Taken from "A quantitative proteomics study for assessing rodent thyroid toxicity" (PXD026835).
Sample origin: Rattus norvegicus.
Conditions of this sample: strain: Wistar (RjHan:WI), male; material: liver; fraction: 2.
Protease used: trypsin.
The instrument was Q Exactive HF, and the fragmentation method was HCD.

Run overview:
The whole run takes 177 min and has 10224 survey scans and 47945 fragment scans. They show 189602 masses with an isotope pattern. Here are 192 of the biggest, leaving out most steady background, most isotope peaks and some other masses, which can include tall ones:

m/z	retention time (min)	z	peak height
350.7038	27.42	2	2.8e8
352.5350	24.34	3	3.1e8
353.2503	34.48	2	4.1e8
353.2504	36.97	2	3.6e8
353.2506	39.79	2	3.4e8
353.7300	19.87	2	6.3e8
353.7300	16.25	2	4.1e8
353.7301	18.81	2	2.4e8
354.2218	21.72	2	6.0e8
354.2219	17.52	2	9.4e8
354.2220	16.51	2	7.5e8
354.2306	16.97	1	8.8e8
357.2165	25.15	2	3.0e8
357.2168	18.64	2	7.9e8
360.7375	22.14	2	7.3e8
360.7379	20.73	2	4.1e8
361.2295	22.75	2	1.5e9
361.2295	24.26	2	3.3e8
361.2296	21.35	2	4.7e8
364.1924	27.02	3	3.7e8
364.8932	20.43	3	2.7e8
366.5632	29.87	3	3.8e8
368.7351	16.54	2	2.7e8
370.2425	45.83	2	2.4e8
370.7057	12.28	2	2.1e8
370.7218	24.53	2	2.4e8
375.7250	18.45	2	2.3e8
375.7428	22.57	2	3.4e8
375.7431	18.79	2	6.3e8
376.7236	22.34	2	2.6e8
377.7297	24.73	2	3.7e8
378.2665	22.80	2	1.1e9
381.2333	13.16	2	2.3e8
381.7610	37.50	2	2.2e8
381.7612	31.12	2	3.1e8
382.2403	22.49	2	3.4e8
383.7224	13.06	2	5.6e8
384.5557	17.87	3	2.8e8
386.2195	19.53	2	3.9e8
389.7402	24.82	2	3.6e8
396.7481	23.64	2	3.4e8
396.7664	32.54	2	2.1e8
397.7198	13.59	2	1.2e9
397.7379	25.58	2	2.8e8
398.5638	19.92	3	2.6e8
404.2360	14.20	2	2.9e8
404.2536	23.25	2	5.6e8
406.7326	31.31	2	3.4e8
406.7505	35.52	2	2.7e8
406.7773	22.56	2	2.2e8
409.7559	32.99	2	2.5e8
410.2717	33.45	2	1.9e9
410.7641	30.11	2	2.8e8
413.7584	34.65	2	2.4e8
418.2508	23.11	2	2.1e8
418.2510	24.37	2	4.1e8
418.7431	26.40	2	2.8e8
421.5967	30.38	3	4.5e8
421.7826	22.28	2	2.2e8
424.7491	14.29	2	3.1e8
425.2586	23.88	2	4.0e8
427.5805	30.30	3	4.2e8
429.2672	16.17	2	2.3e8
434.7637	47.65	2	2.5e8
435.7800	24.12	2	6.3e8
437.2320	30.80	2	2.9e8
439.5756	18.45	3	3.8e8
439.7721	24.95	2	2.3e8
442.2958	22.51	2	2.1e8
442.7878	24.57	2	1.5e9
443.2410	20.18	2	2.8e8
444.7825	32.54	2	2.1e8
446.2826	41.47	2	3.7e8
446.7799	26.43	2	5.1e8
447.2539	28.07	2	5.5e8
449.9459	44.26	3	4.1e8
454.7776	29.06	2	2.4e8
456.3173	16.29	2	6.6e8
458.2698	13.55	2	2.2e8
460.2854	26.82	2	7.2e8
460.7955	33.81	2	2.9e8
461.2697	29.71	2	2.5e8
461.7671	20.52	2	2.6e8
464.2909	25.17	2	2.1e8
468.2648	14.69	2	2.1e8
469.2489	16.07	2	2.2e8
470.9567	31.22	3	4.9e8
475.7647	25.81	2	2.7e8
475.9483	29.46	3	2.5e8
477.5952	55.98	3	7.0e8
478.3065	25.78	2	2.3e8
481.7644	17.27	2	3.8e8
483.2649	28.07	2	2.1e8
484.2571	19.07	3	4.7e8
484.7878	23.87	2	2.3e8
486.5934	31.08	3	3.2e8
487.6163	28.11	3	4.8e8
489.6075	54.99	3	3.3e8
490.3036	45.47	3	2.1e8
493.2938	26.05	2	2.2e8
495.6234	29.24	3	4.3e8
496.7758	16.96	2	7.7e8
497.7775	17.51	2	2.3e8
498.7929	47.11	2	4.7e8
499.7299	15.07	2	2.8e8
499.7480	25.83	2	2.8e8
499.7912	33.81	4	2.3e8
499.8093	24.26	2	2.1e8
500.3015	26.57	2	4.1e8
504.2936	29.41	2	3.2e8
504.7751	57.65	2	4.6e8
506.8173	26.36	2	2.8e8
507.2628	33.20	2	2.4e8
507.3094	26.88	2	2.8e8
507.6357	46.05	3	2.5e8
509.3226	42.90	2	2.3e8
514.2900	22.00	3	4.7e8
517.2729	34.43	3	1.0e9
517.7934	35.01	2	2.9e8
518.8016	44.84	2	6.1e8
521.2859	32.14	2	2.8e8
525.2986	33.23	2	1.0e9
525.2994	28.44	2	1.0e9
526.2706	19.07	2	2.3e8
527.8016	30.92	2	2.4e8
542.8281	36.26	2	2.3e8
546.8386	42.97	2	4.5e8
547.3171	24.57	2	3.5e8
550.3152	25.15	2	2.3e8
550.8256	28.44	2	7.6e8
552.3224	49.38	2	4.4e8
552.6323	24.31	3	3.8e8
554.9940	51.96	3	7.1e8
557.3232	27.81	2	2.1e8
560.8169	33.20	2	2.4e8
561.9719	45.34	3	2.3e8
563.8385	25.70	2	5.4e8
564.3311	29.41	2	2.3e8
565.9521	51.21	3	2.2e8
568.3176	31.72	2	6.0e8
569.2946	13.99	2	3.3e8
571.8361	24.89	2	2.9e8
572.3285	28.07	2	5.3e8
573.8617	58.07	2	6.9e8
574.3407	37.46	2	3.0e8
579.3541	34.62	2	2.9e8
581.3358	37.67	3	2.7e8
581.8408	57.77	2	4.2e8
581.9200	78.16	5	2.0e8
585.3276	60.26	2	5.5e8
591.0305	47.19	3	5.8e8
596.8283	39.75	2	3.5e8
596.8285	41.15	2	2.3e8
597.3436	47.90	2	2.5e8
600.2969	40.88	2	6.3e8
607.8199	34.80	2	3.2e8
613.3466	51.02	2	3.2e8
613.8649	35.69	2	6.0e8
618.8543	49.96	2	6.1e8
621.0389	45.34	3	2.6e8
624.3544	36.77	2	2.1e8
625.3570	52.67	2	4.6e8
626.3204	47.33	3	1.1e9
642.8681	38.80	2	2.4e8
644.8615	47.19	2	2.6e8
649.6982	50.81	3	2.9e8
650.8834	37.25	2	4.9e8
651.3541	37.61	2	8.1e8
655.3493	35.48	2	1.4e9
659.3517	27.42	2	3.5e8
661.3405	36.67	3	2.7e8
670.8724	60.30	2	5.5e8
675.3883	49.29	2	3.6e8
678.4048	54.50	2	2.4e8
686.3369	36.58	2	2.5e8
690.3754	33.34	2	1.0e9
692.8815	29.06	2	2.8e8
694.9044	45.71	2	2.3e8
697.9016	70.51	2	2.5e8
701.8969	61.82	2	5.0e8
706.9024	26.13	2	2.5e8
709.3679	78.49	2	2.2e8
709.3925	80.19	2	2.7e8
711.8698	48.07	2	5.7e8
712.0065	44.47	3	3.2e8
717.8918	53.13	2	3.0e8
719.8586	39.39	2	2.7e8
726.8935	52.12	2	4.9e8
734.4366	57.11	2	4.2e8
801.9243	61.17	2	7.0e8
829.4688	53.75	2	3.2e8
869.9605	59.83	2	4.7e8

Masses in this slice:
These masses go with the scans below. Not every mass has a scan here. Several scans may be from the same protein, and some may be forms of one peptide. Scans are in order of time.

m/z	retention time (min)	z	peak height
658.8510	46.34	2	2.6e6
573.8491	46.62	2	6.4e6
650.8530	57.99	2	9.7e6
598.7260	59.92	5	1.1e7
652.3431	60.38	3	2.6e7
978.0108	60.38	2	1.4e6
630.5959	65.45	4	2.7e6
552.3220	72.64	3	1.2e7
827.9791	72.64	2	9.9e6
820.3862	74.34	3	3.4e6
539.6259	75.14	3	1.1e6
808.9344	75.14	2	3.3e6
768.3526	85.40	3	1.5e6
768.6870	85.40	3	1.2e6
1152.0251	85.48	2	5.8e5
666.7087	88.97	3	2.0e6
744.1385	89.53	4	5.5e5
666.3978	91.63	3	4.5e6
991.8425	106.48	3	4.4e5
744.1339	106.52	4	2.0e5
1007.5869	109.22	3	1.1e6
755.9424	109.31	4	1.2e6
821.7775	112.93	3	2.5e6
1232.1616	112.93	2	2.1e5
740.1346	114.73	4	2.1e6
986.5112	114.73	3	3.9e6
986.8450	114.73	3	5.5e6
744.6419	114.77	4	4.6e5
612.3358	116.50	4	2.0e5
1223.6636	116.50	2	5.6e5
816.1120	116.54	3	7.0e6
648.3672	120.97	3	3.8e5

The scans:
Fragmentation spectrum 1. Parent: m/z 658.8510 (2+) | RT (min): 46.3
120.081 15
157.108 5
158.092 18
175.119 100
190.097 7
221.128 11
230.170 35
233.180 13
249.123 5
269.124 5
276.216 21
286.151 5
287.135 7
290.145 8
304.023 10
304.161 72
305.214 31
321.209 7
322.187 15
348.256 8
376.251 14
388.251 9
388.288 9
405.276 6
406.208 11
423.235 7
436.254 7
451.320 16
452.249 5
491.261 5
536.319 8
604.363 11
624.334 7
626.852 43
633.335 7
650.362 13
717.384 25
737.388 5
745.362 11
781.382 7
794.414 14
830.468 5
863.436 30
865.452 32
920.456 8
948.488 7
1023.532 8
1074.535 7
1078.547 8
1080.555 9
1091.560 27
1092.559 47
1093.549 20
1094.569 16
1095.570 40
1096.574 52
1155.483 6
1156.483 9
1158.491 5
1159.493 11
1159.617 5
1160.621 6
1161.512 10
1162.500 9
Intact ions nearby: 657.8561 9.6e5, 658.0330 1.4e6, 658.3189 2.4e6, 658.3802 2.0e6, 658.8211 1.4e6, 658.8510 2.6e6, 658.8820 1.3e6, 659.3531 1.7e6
Peak annotations:
175.119	y1 +R
322.187	y2 +F
423.235	y3 +T
536.319	y4 +I
650.362	y5 +N
737.388	y6 +S
794.414	y7 +G
865.452	y8 +A
452.249	b1 +[TMTpro]-M[Oxidation]
781.382	b5
157.108	y1-H2O
158.092	y1-NH3
406.208	y3-NH3
633.335	y5-NH3
717.384	b5-CH4SO
830.468	b6-CH4SO
626.852	prec-CH4SO(2+)
120.081	Imm-F
305.214	whole tag
Assignment: [TMTpro]-M[Oxidation]AGSNITFR
Chance of being right: 0.99

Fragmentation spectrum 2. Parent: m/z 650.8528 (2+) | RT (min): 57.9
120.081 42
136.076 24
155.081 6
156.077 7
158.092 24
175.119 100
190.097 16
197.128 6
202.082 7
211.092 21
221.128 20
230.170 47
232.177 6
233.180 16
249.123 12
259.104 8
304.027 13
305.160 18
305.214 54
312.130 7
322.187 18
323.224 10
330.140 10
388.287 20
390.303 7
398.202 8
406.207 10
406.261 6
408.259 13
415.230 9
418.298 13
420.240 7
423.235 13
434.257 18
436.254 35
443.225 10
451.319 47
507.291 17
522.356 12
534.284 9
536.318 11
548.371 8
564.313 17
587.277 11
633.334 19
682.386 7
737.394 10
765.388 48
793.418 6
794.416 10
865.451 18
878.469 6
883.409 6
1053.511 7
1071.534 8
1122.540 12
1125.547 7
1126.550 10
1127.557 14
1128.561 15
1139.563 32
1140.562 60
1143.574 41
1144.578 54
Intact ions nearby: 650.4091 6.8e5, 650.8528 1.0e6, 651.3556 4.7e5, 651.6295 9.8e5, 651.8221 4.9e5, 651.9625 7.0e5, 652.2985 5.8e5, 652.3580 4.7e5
Compared with scan 1, this peptide measures about 16.00 Da lighter. The peaks in common include that scan's y1, y2, y3, y4, y6, y7 and y8. Shifted by that mass: that scan's b1 to 436.254, b5 to 765.388.
Peak annotations:
175.119	y1 +R
322.187	y2 +F
423.235	y3 +T
536.318	y4 +I
737.394	y6 +SN
794.416	y7 +G
865.451	y8 +A
436.254	b1 +[TMTpro]-M
507.291	b2 +A
564.313	b3 +G
765.388	b5 +SN
878.469	b6 +I
158.092	y1-NH3
305.160	y2-NH3
406.207	y3-NH3
633.334	b4-H2O
408.259	a1
259.104	internal-GSN
330.140	internal-AGSN
120.081	Imm-F
305.214	whole tag
Assignment: [TMTpro]-MAGSNITFR
Chance of being right: 0.99

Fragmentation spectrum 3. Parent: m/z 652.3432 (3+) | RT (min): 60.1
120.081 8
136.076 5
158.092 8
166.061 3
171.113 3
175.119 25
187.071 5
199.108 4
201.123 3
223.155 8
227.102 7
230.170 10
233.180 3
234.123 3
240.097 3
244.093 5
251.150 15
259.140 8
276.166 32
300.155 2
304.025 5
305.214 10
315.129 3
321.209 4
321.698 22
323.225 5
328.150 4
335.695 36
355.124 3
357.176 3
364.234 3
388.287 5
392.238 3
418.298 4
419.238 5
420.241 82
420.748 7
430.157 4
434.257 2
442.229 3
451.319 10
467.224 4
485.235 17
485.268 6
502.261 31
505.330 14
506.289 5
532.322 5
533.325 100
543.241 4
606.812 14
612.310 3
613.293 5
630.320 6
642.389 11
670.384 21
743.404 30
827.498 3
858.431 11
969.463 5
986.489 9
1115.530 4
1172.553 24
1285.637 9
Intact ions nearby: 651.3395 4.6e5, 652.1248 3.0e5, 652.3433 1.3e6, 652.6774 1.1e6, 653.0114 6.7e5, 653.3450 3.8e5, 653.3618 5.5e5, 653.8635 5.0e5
Peak annotations:
175.119	y1 +R
276.166	y2 +T
502.261	y4 +PE
630.320	y5 +Q
743.404	y6 +L
858.431	y7 +D
986.489	y8 +Q
1115.530	y9 +E
1172.553	y10 +G
1285.637	y11 +L
420.241	b1 +[TMTpro]-D
533.325	b2 +L
670.384	b3 +H
335.695	b3(2+)
392.238	b4(2+) +L
420.748	b5(2+) +G
485.268	b6(2+) +E
606.812	b8(2+) +QD
158.092	y1-NH3
259.140	y2-NH3
485.235	y4-NH3
612.310	y5-H2O
613.293	y5-NH3
969.463	y8-NH3
505.330	a2
642.389	a3
171.113	internal-LG
187.071	internal-GE
199.108	internal-PE-CO
223.155	internal-LH-CO
227.102	internal-PE
244.093	internal-QD
251.150	internal-LH
300.155	internal-LGE
315.129	internal-GEQ
328.150	internal-PET
357.176	internal-QDL
364.234	internal-LHL
430.157	internal-GEQD
305.214	whole tag
Assignment: [TMTpro]-DLHLGEQDLQPETR
Chance of being right: 0.99

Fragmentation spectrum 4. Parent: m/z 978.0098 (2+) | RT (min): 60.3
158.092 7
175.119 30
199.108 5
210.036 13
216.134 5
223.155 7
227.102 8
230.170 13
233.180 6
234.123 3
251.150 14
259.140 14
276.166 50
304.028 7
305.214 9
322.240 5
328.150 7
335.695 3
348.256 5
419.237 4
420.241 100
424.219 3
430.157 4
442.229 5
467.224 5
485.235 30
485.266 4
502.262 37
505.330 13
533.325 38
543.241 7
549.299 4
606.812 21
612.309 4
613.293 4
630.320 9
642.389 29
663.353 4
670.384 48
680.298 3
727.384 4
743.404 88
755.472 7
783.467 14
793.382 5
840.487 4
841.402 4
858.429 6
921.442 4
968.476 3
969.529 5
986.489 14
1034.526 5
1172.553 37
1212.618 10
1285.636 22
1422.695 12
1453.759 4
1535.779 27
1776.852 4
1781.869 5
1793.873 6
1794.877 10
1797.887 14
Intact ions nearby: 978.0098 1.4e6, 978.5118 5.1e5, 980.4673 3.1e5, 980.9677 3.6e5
Same neutral mass as scan 3, in a different charge state and at about the same time. Shared peaks include that scan's y2, y4, y5, y6, y7, y8, y10 and y11.
Peak annotations:
175.119	y1 +R
276.166	y2 +T
502.262	y4 +PE
630.320	y5 +Q
743.404	y6 +L
858.429	y7 +D
986.489	y8 +Q
1172.553	y10 +GE
1285.636	y11 +L
1422.695	y12 +H
1535.779	y13 +L
420.241	b1 +[TMTpro]-D
533.325	b2 +L
670.384	b3 +H
783.467	b4 +L
840.487	b5 +G
969.529	b6 +E
549.299	b7(2+) +Q
1212.618	b8 +D
606.812	b8(2+)
663.353	b9(2+) +L
1453.759	b10 +Q
727.384	b10(2+)
158.092	y1-NH3
259.140	y2-NH3
485.235	y4-NH3
612.309	y5-H2O
613.293	y5-NH3
841.402	y7-NH3
968.476	y8-H2O
505.330	a2
642.389	a3
755.472	a4
199.108	internal-PE-CO
223.155	internal-LH-CO
227.102	internal-PE
251.150	internal-LH
328.150	internal-PET
430.157	internal-GEQD
305.214	whole tag
Assignment: [TMTpro]-DLHLGEQDLQPETR
Chance of being right: 0.99

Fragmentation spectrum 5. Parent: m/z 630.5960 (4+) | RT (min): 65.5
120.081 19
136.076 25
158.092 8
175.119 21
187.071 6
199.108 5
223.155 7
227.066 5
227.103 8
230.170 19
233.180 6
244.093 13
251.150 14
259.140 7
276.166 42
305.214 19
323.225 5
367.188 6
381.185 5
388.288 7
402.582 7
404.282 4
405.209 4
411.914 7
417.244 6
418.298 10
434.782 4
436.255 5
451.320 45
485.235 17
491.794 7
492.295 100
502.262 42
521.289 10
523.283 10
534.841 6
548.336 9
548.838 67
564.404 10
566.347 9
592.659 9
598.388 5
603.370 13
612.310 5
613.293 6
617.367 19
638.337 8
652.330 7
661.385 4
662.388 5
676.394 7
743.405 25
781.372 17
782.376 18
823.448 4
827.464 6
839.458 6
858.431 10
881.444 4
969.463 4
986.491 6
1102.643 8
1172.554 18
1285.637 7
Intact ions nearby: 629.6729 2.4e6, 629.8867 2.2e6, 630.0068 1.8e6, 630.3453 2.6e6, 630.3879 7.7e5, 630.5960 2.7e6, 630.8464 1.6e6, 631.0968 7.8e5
Peak annotations:
175.119	y1 +R
276.166	y2 +T
405.209	y3 +E
502.262	y4 +P
743.405	y6 +LQ
858.431	y7 +D
986.491	y8 +Q
1172.554	y10 +GE
1285.637	y11 +L
436.255	b1 +[TMTpro]-M
434.782	b2(2+) +K[TMTpro]
492.295	b3(2+) +D
548.838	b4(2+) +L
617.367	b5(2+) +H
411.914	b5(3+)
592.659	b10(3+)
158.092	y1-NH3
259.140	y2-NH3
485.235	y4-NH3
612.310	y5-H2O
613.293	y5-NH3
969.463	y8-NH3
187.071	internal-GE
199.108	internal-PE-CO
223.155	internal-LH-CO
227.103	internal-PE
244.093	internal-QD
251.150	internal-LH
548.336	internal-K[TMTpro]D
305.214	whole tag
Assignment: [TMTpro]-MK[TMTpro]DLHLGEQDLQPETR selected as M+1
Chance of being right: 0.99

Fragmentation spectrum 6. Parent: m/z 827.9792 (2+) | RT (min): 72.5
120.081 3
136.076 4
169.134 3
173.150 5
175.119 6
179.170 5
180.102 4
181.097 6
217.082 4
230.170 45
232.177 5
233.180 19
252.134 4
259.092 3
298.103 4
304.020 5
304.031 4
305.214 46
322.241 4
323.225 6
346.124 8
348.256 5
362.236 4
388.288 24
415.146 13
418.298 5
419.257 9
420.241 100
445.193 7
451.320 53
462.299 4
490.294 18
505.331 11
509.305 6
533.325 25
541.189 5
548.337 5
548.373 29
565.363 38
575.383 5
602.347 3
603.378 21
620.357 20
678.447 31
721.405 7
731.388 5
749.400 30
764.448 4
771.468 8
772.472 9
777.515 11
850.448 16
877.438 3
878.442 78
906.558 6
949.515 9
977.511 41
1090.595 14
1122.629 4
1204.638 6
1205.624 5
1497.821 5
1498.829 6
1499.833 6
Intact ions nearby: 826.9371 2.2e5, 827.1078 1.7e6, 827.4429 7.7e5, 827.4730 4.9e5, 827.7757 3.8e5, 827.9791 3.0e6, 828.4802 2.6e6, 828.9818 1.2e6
Peak annotations:
451.320	y1 +K[TMTpro]
565.363	y2 +N
678.447	y3 +L
777.515	y4 +V
906.558	y5 +E
1122.629	y7 +SE
420.241	b1 +[TMTpro]-D
533.325	b2 +I
620.357	b3 +S
749.400	b4 +E
878.442	b5 +E
977.511	b6 +V
1090.595	b7 +L
1204.638	b8 +N
548.337	y2-NH3
602.347	b3-H2O
731.388	b4-H2O
505.331	a2
721.405	a4
850.448	a5
949.515	a6
217.082	internal-SE
259.092	internal-EE
346.124	internal-SEE
445.193	internal-SEEV
305.214	whole tag
Assignment: [TMTpro]-DISEEVLNK[TMTpro]
Chance of being right: 0.99

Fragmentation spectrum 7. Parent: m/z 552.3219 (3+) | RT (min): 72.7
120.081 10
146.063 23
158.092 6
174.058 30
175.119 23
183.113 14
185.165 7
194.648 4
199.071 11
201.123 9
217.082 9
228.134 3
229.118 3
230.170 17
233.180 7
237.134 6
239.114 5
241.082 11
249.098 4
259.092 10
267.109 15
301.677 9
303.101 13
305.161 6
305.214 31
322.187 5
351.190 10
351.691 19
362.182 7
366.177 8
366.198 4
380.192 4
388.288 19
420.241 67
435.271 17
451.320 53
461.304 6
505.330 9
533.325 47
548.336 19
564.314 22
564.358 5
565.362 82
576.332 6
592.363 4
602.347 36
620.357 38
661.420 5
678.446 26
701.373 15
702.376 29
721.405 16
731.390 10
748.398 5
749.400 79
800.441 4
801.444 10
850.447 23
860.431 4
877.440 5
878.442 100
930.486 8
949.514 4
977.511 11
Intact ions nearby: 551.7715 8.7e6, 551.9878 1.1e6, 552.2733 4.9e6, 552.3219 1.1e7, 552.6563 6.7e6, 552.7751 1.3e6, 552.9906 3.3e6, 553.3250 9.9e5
Same neutral mass as scan 6, in a different charge state and at about the same time. Shared peaks include that scan's b2, b3, b4, b5, b6, y1, y2 and y3.
Peak annotations:
451.320	y1 +K[TMTpro]
565.362	y2 +N
678.446	y3 +L
420.241	b1 +[TMTpro]-D
533.325	b2 +I
620.357	b3 +S
749.400	b4 +E
878.442	b5 +E
977.511	b6 +V
548.336	y2-NH3
661.420	y3-NH3
602.347	b3-H2O
731.390	b4-H2O
860.431	b5-H2O
505.330	a2
592.363	a3
721.405	a4
850.447	a5
949.514	a6
183.113	internal-IS-H2O
199.071	internal-SE-H2O
201.123	internal-IS
217.082	internal-SE
228.134	internal-LN
229.118	internal-EV
241.082	internal-EE-H2O
259.092	internal-EE
305.214	whole tag
Assignment: [TMTpro]-DISEEVLNK[TMTpro]
Chance of being right: 0.99

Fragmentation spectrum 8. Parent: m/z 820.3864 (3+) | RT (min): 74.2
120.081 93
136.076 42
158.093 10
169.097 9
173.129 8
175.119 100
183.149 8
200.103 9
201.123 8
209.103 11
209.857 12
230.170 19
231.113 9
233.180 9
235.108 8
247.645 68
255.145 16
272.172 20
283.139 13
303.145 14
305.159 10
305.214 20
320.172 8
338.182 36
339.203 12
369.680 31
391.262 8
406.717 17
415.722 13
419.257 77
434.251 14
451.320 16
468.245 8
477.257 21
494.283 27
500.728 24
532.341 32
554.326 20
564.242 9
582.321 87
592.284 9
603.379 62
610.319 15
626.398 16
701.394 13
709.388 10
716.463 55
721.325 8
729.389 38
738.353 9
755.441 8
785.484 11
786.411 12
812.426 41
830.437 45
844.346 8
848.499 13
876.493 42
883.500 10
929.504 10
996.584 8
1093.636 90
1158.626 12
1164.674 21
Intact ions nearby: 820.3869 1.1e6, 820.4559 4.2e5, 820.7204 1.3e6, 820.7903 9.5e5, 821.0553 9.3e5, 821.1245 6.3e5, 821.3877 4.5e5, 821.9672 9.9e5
Peak annotations:
175.119	y1 +R
494.283	y3 +YR
247.645	y3(2+)
305.159	y4(2+) +D
738.353	y5 +E
369.680	y5(2+)
500.728	y7(2+) +FD
419.257	b1 +[TMTpro]-N
582.321	b2 +Y
729.389	b3 +F
830.437	b4 +T
929.504	b5 +V
158.093	y1-NH3
477.257	y3-NH3
592.284	y4-NH3
721.325	y5-NH3
812.426	b4-H2O
391.262	a1
554.326	a2
701.394	a3
173.129	internal-TV-CO
200.103	internal-AQ
201.123	internal-TV
320.172	internal-YR
564.242	internal-EDYR
120.081	Imm-F
136.076	Imm-Y
305.214	whole tag
Assignment: [TMTpro]-NYFTVAQSEDFDEDYRR
Chance of being right: 0.99

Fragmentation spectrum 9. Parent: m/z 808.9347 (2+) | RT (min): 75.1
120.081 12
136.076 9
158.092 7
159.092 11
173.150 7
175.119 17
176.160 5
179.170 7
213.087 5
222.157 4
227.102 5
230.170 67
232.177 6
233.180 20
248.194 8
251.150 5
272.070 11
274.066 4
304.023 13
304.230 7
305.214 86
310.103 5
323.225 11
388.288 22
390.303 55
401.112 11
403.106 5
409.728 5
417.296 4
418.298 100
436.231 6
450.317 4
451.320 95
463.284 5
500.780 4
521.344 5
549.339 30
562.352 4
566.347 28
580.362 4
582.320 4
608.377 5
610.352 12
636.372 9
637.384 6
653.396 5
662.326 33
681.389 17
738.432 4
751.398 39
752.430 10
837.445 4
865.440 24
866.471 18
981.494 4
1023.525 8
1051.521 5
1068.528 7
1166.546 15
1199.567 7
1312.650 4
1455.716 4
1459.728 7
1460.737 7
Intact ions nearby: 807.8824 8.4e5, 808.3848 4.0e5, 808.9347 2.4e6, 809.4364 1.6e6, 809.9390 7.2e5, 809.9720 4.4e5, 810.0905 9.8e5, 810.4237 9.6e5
Peak annotations:
451.320	y1 +K[TMTpro]
566.347	y2 +D
752.430	y3 +W
866.471	y4 +N
981.494	y5 +D
1068.528	y6 +S
1199.567	y7 +M
418.298	b1 +[TMTpro]-L
549.339	b2 +M
636.372	b3 +S
751.398	b4 +D
865.440	b5 +N
1051.521	b6 +W
1166.546	b7 +D
390.303	a1
521.344	a2
608.377	a3
837.445	a5
1023.525	a6
159.092	Imm-W
305.214	whole tag
Assignment: [TMTpro]-LMSDNWDK[TMTpro]
Chance of being right: 0.99

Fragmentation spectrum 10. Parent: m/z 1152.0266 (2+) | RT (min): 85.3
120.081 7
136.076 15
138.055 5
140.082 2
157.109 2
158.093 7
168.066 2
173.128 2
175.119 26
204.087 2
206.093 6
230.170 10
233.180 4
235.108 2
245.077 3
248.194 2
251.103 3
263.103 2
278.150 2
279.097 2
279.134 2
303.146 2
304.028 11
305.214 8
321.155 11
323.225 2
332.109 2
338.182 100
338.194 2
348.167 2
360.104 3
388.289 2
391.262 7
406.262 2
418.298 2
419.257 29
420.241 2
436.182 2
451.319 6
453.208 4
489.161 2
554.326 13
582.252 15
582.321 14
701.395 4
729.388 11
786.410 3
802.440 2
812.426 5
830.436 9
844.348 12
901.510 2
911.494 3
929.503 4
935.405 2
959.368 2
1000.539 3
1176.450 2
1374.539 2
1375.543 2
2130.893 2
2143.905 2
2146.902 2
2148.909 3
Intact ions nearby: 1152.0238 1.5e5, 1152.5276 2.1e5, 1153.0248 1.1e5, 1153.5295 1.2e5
Relative to scan 8, the neutral mass is about 156.10 Da lighter. Shared peaks include that scan's b1, b2, b3, b4, b5 and y1. Moved by the same mass: that scan's y3 to 338.182 (y2 here), y5 to 582.252 (y4 here).
Peak annotations:
175.119	y1 +R
338.182	y2 +Y
453.208	y3 +D
582.252	y4 +E
844.348	y6 +FD
959.368	y7 +D
1374.539	y11
419.257	b1 +[TMTpro]-N
582.321	b2 +Y
729.388	b3 +F
830.436	b4 +T
929.503	b5 +V
1000.539	b6 +A
157.109	y1-H2O
158.093	y1-NH3
321.155	y2-NH3
436.182	y3-NH3
812.426	b4-H2O
911.494	b5-H2O
391.262	a1
554.326	a2
701.395	a3
802.440	a4
901.510	a5
235.108	internal-DF-CO
245.077	internal-ED
251.103	internal-DY-CO
263.103	internal-DF
279.097	internal-DY
332.109	internal-SED
360.104	internal-DED
120.081	Imm-F
136.076	Imm-Y
305.214	whole tag
1375.543	y11 isotope
Assignment: [TMTpro]-NYFTVAQSEDFDEDYR
Chance of being right: 0.99

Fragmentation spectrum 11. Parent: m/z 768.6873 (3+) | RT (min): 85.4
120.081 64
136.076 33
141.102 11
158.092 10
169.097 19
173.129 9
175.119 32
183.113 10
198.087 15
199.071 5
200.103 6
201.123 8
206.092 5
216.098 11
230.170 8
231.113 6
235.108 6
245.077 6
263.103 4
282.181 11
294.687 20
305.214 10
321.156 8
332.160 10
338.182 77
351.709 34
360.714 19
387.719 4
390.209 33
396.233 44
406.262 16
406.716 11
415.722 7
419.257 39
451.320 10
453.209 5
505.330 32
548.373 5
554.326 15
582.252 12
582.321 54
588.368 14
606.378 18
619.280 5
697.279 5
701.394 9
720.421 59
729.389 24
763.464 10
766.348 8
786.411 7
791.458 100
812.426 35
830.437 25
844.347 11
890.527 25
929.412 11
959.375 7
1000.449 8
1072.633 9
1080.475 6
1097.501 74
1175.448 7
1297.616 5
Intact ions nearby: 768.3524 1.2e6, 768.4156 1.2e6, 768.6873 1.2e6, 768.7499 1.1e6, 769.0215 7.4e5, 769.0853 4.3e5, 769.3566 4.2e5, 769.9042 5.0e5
Peak annotations:
175.119	y1 +R
338.182	y2 +Y
453.209	y3 +D
582.252	y4 +E
697.279	y5 +D
844.347	y6 +F
959.375	y7 +D
1175.448	y9 +SE
419.257	b1 +[TMTpro]-N
582.321	b2 +Y
729.389	b3 +F
830.437	b4 +T
158.092	y1-NH3
321.156	y2-NH3
812.426	b4-H2O
554.326	a2
701.394	a3
120.081	Imm-F
136.076	Imm-Y
305.214	whole tag
Assignment: [TMTpro]-NYFTVAQSEDFDEDYR selected as M+1
Chance of being right: 0.99

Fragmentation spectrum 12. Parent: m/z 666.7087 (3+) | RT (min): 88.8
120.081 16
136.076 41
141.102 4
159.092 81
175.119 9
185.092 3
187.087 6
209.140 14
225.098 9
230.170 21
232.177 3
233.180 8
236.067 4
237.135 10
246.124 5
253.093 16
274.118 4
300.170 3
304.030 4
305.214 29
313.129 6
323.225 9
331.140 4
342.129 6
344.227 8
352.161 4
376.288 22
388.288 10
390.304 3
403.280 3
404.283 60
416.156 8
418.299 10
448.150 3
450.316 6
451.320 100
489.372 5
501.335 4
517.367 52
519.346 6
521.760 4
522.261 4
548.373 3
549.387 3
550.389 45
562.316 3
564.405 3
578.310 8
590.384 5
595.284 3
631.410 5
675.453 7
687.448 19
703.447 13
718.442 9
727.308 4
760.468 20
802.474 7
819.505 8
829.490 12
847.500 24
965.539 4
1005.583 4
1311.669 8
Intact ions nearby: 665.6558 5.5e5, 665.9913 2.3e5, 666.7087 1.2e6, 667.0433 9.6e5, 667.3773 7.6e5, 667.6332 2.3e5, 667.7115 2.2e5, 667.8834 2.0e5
Peak annotations:
451.320	y1 +K[TMTpro]
550.389	y2 +V
687.448	y3 +H
344.227	y3(2+)
802.474	y4 +D
965.539	y5 +Y
404.283	b1 +[TMTpro]-V
517.367	b2 +L
703.447	b3 +W
760.468	b4 +G
847.500	b5 +S
1311.669	b8 +WYD
829.490	b5-H2O
376.288	a1
489.372	a2
675.453	a3
819.505	a5
209.140	internal-HV-CO
225.098	internal-DH-CO
237.135	internal-HV
246.124	internal-SW-CO
253.093	internal-DH
274.118	internal-SW
300.170	internal-LW
313.129	internal-WGS-H2O
331.140	internal-WGS
352.161	internal-DHV
416.156	internal-YDH
136.076	Imm-Y
159.092	Imm-W
305.214	whole tag
Assignment: [TMTpro]-VLWGSWYDHVK[TMTpro]
Chance of being right: 0.99

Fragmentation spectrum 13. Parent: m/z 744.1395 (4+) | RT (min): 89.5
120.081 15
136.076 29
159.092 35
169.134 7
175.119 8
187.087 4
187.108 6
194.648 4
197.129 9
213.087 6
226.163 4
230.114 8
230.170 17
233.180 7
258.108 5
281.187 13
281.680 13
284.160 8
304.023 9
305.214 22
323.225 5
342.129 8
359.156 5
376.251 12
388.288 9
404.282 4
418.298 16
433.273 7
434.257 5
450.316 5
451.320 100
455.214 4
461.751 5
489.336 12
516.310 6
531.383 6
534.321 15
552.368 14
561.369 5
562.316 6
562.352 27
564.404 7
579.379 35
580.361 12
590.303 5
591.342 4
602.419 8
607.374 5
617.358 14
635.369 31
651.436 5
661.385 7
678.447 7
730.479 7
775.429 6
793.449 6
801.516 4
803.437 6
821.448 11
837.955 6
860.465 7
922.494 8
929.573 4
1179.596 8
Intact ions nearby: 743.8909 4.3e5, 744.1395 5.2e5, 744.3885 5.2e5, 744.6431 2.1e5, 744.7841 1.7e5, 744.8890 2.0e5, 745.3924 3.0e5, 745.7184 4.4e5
Peak annotations:
451.320	y1 +K[TMTpro]
226.163	y1(2+)
579.379	y2 +Q
678.447	y3 +V
376.251	b1 +[TMTpro]-A
433.273	b2 +G
534.321	b3 +T
635.369	b4 +T
821.448	b5 +W
922.494	b6 +T
1179.596	b8 +QE
561.369	y2-H2O
562.352	y2-NH3
281.680	y2-NH3(2+)
516.310	b3-H2O
617.358	b4-H2O
803.437	b5-H2O
607.374	a4
793.449	a5
230.114	internal-TQ
258.108	internal-QE
359.156	internal-TQE
159.092	Imm-W
305.214	whole tag
Assignment: [TMTpro]-AGTTWTQEIVDM[Oxidation]IQNDGDVQK[TMTpro]
Chance of being right: 0.90

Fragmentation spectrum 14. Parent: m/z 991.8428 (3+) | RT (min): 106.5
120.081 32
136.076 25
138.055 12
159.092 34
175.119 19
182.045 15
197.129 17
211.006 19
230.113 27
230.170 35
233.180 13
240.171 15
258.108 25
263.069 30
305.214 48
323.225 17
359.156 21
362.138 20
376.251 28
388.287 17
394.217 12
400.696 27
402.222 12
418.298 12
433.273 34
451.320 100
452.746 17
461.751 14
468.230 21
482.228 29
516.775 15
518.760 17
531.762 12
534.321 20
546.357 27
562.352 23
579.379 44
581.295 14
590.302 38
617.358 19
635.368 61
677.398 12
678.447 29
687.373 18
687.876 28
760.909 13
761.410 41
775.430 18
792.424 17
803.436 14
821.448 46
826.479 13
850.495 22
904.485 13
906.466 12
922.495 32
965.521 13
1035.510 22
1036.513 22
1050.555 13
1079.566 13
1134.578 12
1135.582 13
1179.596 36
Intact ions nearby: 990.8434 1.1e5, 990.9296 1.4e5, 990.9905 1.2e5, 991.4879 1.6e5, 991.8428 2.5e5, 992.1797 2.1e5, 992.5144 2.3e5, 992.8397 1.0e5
The same neutral mass as scan 13, at another charge, but 17 min later. Recurring here: scan 13's b3, b4, b5, b6, b8, y1, y2 and y3.
Peak annotations:
451.320	y1 +K[TMTpro]
579.379	y2 +Q
678.447	y3 +V
850.495	y5 +GD
965.521	y6 +D
1079.566	y7 +N
376.251	b1 +[TMTpro]-A
433.273	b2 +G
534.321	b3 +T
635.368	b4 +T
821.448	b5 +W
922.495	b6 +T
1050.555	b7 +Q
1179.596	b8 +E
562.352	y2-NH3
617.358	b4-H2O
803.436	b5-H2O
904.485	b6-H2O
359.156	internal-TQE
362.138	internal-VDM[Oxidation]
159.092	Imm-W
305.214	whole tag
Assignment: [TMTpro]-AGTTWTQEIVDM[Oxidation]IQNDGDVQK[TMTpro]
Chance of being right: 0.99

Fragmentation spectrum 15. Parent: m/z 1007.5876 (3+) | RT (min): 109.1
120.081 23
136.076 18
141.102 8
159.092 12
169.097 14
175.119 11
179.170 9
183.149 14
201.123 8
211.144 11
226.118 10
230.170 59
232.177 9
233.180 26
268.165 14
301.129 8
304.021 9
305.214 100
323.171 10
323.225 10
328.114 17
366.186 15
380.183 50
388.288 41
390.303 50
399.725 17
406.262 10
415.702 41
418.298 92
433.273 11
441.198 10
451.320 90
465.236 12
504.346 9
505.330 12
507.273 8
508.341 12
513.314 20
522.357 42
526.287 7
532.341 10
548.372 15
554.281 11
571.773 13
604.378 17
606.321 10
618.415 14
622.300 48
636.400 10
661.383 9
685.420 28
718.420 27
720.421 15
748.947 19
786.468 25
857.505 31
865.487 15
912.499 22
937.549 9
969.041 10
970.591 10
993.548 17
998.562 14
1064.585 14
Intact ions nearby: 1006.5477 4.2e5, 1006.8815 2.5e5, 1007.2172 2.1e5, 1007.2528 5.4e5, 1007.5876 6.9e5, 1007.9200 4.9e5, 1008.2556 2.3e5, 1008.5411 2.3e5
Peak annotations:
451.320	y1 +K[TMTpro]
522.357	y2 +A
685.420	y3 +Y
786.468	y4 +T
857.505	y5 +A
970.591	y6 +I
418.298	b1 +[TMTpro]-I
604.378	b2 +W
718.420	b3 +N
865.487	b4 +F
993.548	b5 +Q
1064.585	b6 +A
748.947	b7(2+) +K[TMTpro]
912.499	b10(2+) +PDD
969.041	b11(2+) +L
504.346	y2-H2O
505.330	y2-NH3
390.303	a1
301.129	internal-WN
328.114	internal-PDD
441.198	internal-PDDL
554.281	internal-PDDLL
120.081	Imm-F
136.076	Imm-Y
159.092	Imm-W
305.214	whole tag
Assignment: [TMTpro]-IWNFQAK[TMTpro]PDDLLIATYAK[TMTpro] selected as M+1
Chance of being right: 0.99

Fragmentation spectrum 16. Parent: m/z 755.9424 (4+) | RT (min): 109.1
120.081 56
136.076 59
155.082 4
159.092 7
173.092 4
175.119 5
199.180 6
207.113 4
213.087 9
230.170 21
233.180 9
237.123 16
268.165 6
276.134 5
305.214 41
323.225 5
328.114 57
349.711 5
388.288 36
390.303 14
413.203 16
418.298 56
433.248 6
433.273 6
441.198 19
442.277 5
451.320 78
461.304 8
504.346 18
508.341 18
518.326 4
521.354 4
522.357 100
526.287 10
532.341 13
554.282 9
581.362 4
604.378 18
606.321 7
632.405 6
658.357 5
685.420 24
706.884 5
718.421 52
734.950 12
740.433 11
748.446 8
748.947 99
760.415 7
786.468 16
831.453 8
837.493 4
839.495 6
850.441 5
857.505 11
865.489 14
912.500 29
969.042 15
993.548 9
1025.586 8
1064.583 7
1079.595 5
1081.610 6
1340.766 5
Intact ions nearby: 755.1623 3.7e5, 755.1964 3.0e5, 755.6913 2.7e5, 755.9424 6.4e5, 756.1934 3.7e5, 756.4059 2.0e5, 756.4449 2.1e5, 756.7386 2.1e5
Peak annotations:
451.320	y1 +K[TMTpro]
522.357	y2 +A
685.420	y3 +Y
786.468	y4 +T
857.505	y5 +A
418.298	b1 +[TMTpro]-I
604.378	b2 +W
718.421	b3 +N
865.489	b4 +F
993.548	b5 +Q
1064.583	b6 +A
748.947	b7(2+) +K[TMTpro]
912.500	b10(2+) +PDD
969.042	b11(2+) +L
1025.586	b12(2+) +L
504.346	y2-H2O
839.495	y5-H2O
740.433	b7-NH3(2+)
390.303	a1
837.493	a4
155.082	internal-AT-H2O
173.092	internal-AT
213.087	internal-PD
276.134	internal-FQ
328.114	internal-PDD
441.198	internal-PDDL
554.282	internal-PDDLL
632.405	internal-QAK[TMTpro]
760.415	internal-K[TMTpro]PDD
120.081	Imm-F
136.076	Imm-Y
159.092	Imm-W
305.214	whole tag
Assignment: [TMTpro]-IWNFQAK[TMTpro]PDDLLIATYAK[TMTpro] selected as M+1
Chance of being right: 0.99

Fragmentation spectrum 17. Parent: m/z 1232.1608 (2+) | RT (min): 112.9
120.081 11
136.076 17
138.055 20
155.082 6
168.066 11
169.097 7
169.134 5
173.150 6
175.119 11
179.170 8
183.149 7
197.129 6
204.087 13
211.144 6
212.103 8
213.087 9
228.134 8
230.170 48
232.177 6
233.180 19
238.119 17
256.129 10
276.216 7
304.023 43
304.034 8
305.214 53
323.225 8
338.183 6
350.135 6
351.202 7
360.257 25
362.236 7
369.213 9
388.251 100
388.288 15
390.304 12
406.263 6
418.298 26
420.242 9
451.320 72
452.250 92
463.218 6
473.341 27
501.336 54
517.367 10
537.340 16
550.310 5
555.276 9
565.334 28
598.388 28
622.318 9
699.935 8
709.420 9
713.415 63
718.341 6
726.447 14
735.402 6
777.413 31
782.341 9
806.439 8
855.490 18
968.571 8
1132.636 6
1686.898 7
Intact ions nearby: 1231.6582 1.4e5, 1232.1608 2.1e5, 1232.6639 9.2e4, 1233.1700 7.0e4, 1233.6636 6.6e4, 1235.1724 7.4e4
Peak annotations:
451.320	y1 +K[TMTpro]
598.388	y2 +F
726.447	y3 +Q
855.490	y4 +E
968.571	y5 +I
452.250	b1 +[TMTpro]-M[Oxidation]
565.334	b2 +L
777.413	b4 +PD
709.420	y3-NH3
501.336	b2-CH4SO
713.415	b4-CH4SO
537.340	a2
238.119	internal-PGT-H2O
256.129	internal-PGT
350.135	internal-GEY
369.213	internal-PGTL
463.218	internal-LGEY
555.276	internal-PGTLGE
120.081	Imm-F
136.076	Imm-Y
305.214	whole tag
Assignment: [TMTpro]-M[Oxidation]LPDPGTLGEYIEQFK[TMTpro] selected as M+1
Chance of being right: 0.99

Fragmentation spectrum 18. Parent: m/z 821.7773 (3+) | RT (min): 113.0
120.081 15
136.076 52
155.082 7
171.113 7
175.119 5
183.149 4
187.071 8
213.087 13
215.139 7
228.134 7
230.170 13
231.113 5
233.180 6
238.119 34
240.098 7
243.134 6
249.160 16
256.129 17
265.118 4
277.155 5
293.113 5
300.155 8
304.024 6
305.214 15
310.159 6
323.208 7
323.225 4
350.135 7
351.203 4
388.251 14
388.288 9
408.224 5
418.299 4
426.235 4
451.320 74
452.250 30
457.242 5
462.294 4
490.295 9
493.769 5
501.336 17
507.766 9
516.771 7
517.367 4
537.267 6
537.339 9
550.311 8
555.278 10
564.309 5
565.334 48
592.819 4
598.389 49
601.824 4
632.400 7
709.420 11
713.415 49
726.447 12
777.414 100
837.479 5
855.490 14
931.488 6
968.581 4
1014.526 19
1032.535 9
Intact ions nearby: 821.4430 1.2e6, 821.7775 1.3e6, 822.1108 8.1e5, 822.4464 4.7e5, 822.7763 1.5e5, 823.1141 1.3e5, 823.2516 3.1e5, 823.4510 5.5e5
Peak annotations:
451.320	y1 +K[TMTpro]
598.389	y2 +F
726.447	y3 +Q
855.490	y4 +E
968.581	y5 +I
452.250	b1 +[TMTpro]-M[Oxidation]
565.334	b2 +L
777.414	b4 +PD
931.488	b6 +PG
1032.535	b7 +T
709.420	y3-NH3
837.479	y4-H2O
501.336	b2-CH4SO
713.415	b4-CH4SO
1014.526	b7-H2O
537.339	a2
155.082	internal-PG
171.113	internal-LG
187.071	internal-GE
213.087	internal-PD
215.139	internal-TL
238.119	internal-PGT-H2O
243.134	internal-IE
249.160	internal-YI-CO
256.129	internal-PGT
265.118	internal-EY-CO
277.155	internal-YI
293.113	internal-EY
300.155	internal-LGE
350.135	internal-GEY
426.235	internal-PGTLG
555.278	internal-PGTLGE
120.081	Imm-F
136.076	Imm-Y
305.214	whole tag
Assignment: [TMTpro]-M[Oxidation]LPDPGTLGEYIEQFK[TMTpro] selected as M+1
Chance of being right: 0.99

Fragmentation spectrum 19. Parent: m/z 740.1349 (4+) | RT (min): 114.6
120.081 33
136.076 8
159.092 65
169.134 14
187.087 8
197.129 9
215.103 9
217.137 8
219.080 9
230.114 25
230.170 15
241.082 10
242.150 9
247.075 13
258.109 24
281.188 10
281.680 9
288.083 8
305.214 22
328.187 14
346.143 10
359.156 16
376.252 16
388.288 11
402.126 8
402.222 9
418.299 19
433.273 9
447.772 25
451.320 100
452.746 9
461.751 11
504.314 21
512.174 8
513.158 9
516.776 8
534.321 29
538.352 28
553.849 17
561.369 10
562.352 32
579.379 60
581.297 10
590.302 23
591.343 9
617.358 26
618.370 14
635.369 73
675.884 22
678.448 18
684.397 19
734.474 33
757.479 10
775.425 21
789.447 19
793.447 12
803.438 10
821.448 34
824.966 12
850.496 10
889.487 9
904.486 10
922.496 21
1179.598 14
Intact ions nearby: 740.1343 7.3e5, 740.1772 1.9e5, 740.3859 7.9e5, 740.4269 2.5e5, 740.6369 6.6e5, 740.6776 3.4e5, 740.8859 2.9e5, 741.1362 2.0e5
Relative to scan 14, the neutral mass is about 16.00 Da lighter. Recurring here: scan 14's b4, b5, b6, b8, y1, y2, y3 and y5.
Peak annotations:
451.320	y1 +K[TMTpro]
579.379	y2 +Q
678.448	y3 +V
850.496	y5 +GD
376.252	b1 +[TMTpro]-A
433.273	b2 +G
534.321	b3 +T
635.369	b4 +T
821.448	b5 +W
922.496	b6 +T
1179.598	b8 +QE
561.369	y2-H2O
562.352	y2-NH3
281.680	y2-NH3(2+)
617.358	b4-H2O
803.438	b5-H2O
904.486	b6-H2O
215.103	internal-VD
219.080	internal-DM-CO
230.114	internal-TQ
242.150	internal-IQ
247.075	internal-DM
258.109	internal-QE
288.083	internal-DGD
328.187	internal-IVD
346.143	internal-VDM
359.156	internal-TQE
402.126	internal-NDGD
159.092	Imm-W
305.214	whole tag
Assignment: [TMTpro]-AGTTWTQEIVDMIQNDGDVQK[TMTpro]
Chance of being right: 0.99

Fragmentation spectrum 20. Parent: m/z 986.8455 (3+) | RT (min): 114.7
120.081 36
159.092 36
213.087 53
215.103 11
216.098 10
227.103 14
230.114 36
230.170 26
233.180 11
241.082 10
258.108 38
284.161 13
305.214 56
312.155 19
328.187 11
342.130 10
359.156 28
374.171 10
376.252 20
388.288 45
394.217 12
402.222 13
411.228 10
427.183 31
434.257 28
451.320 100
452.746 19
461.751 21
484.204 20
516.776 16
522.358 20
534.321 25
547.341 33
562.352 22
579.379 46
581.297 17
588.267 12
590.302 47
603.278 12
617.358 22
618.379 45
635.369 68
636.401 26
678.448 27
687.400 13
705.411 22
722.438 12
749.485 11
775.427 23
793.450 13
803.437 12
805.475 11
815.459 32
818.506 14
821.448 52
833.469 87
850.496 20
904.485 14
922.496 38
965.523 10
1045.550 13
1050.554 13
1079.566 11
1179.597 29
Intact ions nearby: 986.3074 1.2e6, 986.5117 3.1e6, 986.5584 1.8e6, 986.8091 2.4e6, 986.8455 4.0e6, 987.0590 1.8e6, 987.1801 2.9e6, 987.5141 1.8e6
Peak annotations:
451.320	y1 +K[TMTpro]
579.379	y2 +Q
678.448	y3 +V
850.496	y5 +GD
965.523	y6 +D
1079.566	y7 +N
376.252	b1 +[TMTpro]-A
534.321	b3 +GT
635.369	b4 +T
821.448	b5 +W
922.496	b6 +T
1050.554	b7 +Q
1179.597	b8 +E
562.352	y2-NH3
833.469	y5-NH3
617.358	b4-H2O
803.437	b5-H2O
904.485	b6-H2O
793.450	a5
328.187	internal-IVD
359.156	internal-TQE
159.092	Imm-W
305.214	whole tag
Assignment: [TMTpro]-AGTTWTQEIVDMIQNDGDVQK[TMTpro] selected as M+1
Chance of being right: 0.99

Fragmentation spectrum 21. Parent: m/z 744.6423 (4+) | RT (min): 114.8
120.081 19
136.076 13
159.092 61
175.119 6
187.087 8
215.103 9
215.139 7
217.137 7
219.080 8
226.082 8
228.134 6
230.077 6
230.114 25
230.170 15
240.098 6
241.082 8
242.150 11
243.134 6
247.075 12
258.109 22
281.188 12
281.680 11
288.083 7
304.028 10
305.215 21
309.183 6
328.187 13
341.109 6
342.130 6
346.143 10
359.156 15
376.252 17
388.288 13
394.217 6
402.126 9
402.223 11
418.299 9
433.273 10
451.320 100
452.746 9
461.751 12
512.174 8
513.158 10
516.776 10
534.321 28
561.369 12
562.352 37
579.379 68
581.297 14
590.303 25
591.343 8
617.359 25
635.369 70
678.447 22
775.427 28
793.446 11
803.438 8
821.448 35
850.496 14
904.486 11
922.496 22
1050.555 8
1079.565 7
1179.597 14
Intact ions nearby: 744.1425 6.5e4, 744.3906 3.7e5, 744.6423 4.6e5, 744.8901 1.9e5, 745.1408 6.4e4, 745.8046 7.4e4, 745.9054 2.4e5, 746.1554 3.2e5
Peak annotations:
451.320	y1 +K[TMTpro]
579.379	y2 +Q
678.447	y3 +V
850.496	y5 +GD
1079.565	y7 +ND
376.252	b1 +[TMTpro]-A
433.273	b2 +G
534.321	b3 +T
635.369	b4 +T
821.448	b5 +W
922.496	b6 +T
1050.555	b7 +Q
1179.597	b8 +E
561.369	y2-H2O
562.352	y2-NH3
281.680	y2-NH3(2+)
617.359	b4-H2O
803.438	b5-H2O
904.486	b6-H2O
215.103	internal-VD
215.139	internal-EI-CO
228.134	internal-VQ
230.077	internal-ND
230.114	internal-TQ
240.098	internal-QE-H2O
242.150	internal-IQ
243.134	internal-EI
258.109	internal-QE
288.083	internal-DGD
328.187	internal-IVD
359.156	internal-TQE
402.126	internal-NDGD
159.092	Imm-W
305.215	whole tag
Assignment: [TMTpro]-AGTTWTQEIVDM[Oxidation]IQNDGDVQK[TMTpro] selected as M+2
Chance of being right: 0.90

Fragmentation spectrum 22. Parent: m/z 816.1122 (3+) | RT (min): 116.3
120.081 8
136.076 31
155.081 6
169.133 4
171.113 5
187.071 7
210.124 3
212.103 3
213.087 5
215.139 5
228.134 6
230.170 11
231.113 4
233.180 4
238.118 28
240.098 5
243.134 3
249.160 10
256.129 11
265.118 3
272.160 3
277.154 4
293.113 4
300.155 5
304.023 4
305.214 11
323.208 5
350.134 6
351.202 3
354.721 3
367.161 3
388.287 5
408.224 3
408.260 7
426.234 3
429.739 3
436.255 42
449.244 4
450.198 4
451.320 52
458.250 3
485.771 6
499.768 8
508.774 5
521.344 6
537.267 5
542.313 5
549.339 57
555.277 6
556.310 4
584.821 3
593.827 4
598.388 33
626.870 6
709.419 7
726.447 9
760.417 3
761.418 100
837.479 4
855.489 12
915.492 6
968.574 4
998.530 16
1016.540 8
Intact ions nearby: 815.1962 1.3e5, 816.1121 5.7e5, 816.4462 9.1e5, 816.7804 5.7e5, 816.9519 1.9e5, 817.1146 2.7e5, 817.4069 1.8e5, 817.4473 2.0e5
Peak annotations:
451.320	y1 +K[TMTpro]
598.388	y2 +F
726.447	y3 +Q
855.489	y4 +E
968.574	y5 +I
436.255	b1 +[TMTpro]-M
549.339	b2 +L
761.418	b4 +PD
915.492	b6 +PG
1016.540	b7 +T
709.419	y3-NH3
837.479	y4-H2O
998.530	b7-H2O
408.260	a1
521.344	a2
155.081	internal-PG
171.113	internal-LG
187.071	internal-GE
213.087	internal-PD
215.139	internal-TL
238.118	internal-PGT-H2O
243.134	internal-IE
249.160	internal-YI-CO
256.129	internal-PGT
265.118	internal-EY-CO
272.160	internal-GTL
277.154	internal-YI
293.113	internal-EY
300.155	internal-LGE
350.134	internal-GEY
367.161	internal-PDPG
426.234	internal-PGTLG
555.277	internal-PGTLGE
120.081	Imm-F
136.076	Imm-Y
305.214	whole tag
Assignment: [TMTpro]-MLPDPGTLGEYIEQFK[TMTpro]
Chance of being right: 0.99

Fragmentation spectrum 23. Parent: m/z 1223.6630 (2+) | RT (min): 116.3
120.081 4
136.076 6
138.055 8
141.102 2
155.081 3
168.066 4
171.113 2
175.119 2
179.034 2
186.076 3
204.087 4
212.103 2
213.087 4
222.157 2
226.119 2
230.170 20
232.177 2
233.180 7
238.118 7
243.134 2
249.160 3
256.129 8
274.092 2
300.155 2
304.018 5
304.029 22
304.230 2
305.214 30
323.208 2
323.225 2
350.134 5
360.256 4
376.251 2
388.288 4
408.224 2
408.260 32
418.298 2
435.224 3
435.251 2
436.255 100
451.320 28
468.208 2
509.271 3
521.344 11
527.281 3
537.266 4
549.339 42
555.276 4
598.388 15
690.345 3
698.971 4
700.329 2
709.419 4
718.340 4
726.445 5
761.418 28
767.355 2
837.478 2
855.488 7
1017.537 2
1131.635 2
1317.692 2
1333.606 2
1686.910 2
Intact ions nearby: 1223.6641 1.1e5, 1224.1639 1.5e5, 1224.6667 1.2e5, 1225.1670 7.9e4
The same neutral mass as scan 22, in a different charge state and at about the same time. Recurring here: scan 22's b1, b2, b4, y1, y2, y3 and y4.
Peak annotations:
451.320	y1 +K[TMTpro]
598.388	y2 +F
726.445	y3 +Q
855.488	y4 +E
1131.635	y6 +YI
1317.692	y8 +GE
436.255	b1 +[TMTpro]-M
549.339	b2 +L
761.418	b4 +PD
709.419	y3-NH3
837.478	y4-H2O
408.260	a1
521.344	a2
155.081	internal-PG
171.113	internal-LG
213.087	internal-PD
238.118	internal-PGT-H2O
243.134	internal-IE
256.129	internal-PGT
300.155	internal-LGE
350.134	internal-GEY
468.208	internal-PDPGT
555.276	internal-PGTLGE
120.081	Imm-F
136.076	Imm-Y
305.214	whole tag
Assignment: [TMTpro]-MLPDPGTLGEYIEQFK[TMTpro]
Chance of being right: 0.99

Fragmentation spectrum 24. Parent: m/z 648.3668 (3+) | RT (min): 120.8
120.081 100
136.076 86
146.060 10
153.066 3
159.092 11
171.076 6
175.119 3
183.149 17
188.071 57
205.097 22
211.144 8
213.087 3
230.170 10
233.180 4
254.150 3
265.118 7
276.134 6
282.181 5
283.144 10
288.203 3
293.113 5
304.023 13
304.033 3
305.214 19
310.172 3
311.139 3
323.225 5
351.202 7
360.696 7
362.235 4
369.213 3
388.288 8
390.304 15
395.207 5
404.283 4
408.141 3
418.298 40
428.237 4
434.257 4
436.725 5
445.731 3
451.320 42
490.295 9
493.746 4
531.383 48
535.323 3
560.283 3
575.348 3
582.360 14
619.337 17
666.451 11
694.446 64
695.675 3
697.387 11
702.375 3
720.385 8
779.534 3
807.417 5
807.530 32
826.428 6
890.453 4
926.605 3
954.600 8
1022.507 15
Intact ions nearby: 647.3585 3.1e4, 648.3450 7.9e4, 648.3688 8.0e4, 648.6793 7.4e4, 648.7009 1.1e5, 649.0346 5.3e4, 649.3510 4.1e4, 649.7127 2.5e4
Peak annotations:
451.320	y1 +K[TMTpro]
582.360	y2 +M
697.387	y3 +D
826.428	y4 +E
418.298	b1 +[TMTpro]-I
531.383	b2 +L
694.446	b3 +Y
807.530	b4 +L
954.600	b5 +F
390.304	a1
666.451	a3
779.534	a4
926.605	a5
265.118	internal-YE-CO
283.144	internal-FY-CO
293.113	internal-YE
311.139	internal-FY
408.141	internal-YED
120.081	Imm-F
136.076	Imm-Y
305.214	whole tag
Assignment: [TMTpro]-ILYLFYEDMK[TMTpro]
Chance of being right: 0.99

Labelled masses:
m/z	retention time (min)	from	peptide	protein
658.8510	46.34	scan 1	[TMTpro]-M[Oxidation]AGSNITFR	Sult1c1
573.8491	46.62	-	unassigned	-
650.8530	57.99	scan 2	[TMTpro]-MAGSNITFR	Sult1c1
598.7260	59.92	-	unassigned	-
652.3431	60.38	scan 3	[TMTpro]-DLHLGEQDLQPETR	Sult1c1
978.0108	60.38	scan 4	[TMTpro]-DLHLGEQDLQPETR	Sult1c1
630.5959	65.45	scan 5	[TMTpro]-MK[TMTpro]DLHLGEQDLQPETR selected as M+1	Sult1c1
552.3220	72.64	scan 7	[TMTpro]-DISEEVLNK[TMTpro]	Sult1c1
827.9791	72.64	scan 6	[TMTpro]-DISEEVLNK[TMTpro]	Sult1c1
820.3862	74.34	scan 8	[TMTpro]-NYFTVAQSEDFDEDYRR	Sult1c1
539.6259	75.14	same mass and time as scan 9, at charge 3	[TMTpro]-LMSDNWDK[TMTpro]	Sult1c1
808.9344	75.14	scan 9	[TMTpro]-LMSDNWDK[TMTpro]	Sult1c1
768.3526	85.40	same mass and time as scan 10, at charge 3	[TMTpro]-NYFTVAQSEDFDEDYR	Sult1c1
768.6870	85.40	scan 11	[TMTpro]-NYFTVAQSEDFDEDYR selected as M+1	Sult1c1
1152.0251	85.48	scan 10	[TMTpro]-NYFTVAQSEDFDEDYR	Sult1c1
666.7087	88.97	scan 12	[TMTpro]-VLWGSWYDHVK[TMTpro]	Sult1c1
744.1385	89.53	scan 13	[TMTpro]-AGTTWTQEIVDM[Oxidation]IQNDGDVQK[TMTpro]	Sult1c1
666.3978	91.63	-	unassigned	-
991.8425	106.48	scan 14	[TMTpro]-AGTTWTQEIVDM[Oxidation]IQNDGDVQK[TMTpro]	Sult1c1
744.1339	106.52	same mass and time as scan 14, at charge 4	[TMTpro]-AGTTWTQEIVDM[Oxidation]IQNDGDVQK[TMTpro]	Sult1c1
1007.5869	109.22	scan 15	[TMTpro]-IWNFQAK[TMTpro]PDDLLIATYAK[TMTpro] selected as M+1	Sult1c1
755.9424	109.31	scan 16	[TMTpro]-IWNFQAK[TMTpro]PDDLLIATYAK[TMTpro] selected as M+1	Sult1c1
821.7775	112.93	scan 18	[TMTpro]-M[Oxidation]LPDPGTLGEYIEQFK[TMTpro] selected as M+1	Sult1c1
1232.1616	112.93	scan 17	[TMTpro]-M[Oxidation]LPDPGTLGEYIEQFK[TMTpro] selected as M+1	Sult1c1
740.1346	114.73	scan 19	[TMTpro]-AGTTWTQEIVDMIQNDGDVQK[TMTpro]	Sult1c1
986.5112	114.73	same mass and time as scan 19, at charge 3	[TMTpro]-AGTTWTQEIVDMIQNDGDVQK[TMTpro]	Sult1c1
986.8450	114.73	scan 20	[TMTpro]-AGTTWTQEIVDMIQNDGDVQK[TMTpro] selected as M+1	Sult1c1
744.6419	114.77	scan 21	[TMTpro]-AGTTWTQEIVDM[Oxidation]IQNDGDVQK[TMTpro] selected as M+2	Sult1c1
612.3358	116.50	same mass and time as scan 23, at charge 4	[TMTpro]-MLPDPGTLGEYIEQFK[TMTpro]	Sult1c1
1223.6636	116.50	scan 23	[TMTpro]-MLPDPGTLGEYIEQFK[TMTpro]	Sult1c1
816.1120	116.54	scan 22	[TMTpro]-MLPDPGTLGEYIEQFK[TMTpro]	Sult1c1
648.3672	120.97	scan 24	[TMTpro]-ILYLFYEDMK[TMTpro]	Sult1c1 (or a close relative)

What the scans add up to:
- Scans 1, 2, 3, 4, 5, 6, 7, 8, 9, 10, 11, 12, 13, 14, 15, 16, 17, 18, 19, 20, 21, 22, 23 and 24: 12 peptides of Sulfotransferase 1C1 (Sult1c1, P50237). These scans cover residues 6-21, 31-77, 157-172, 176-186, 197-206, 223-231, 275-291 and 293-301 of its 304 residues. 1 of the peptides could also come from a close relative.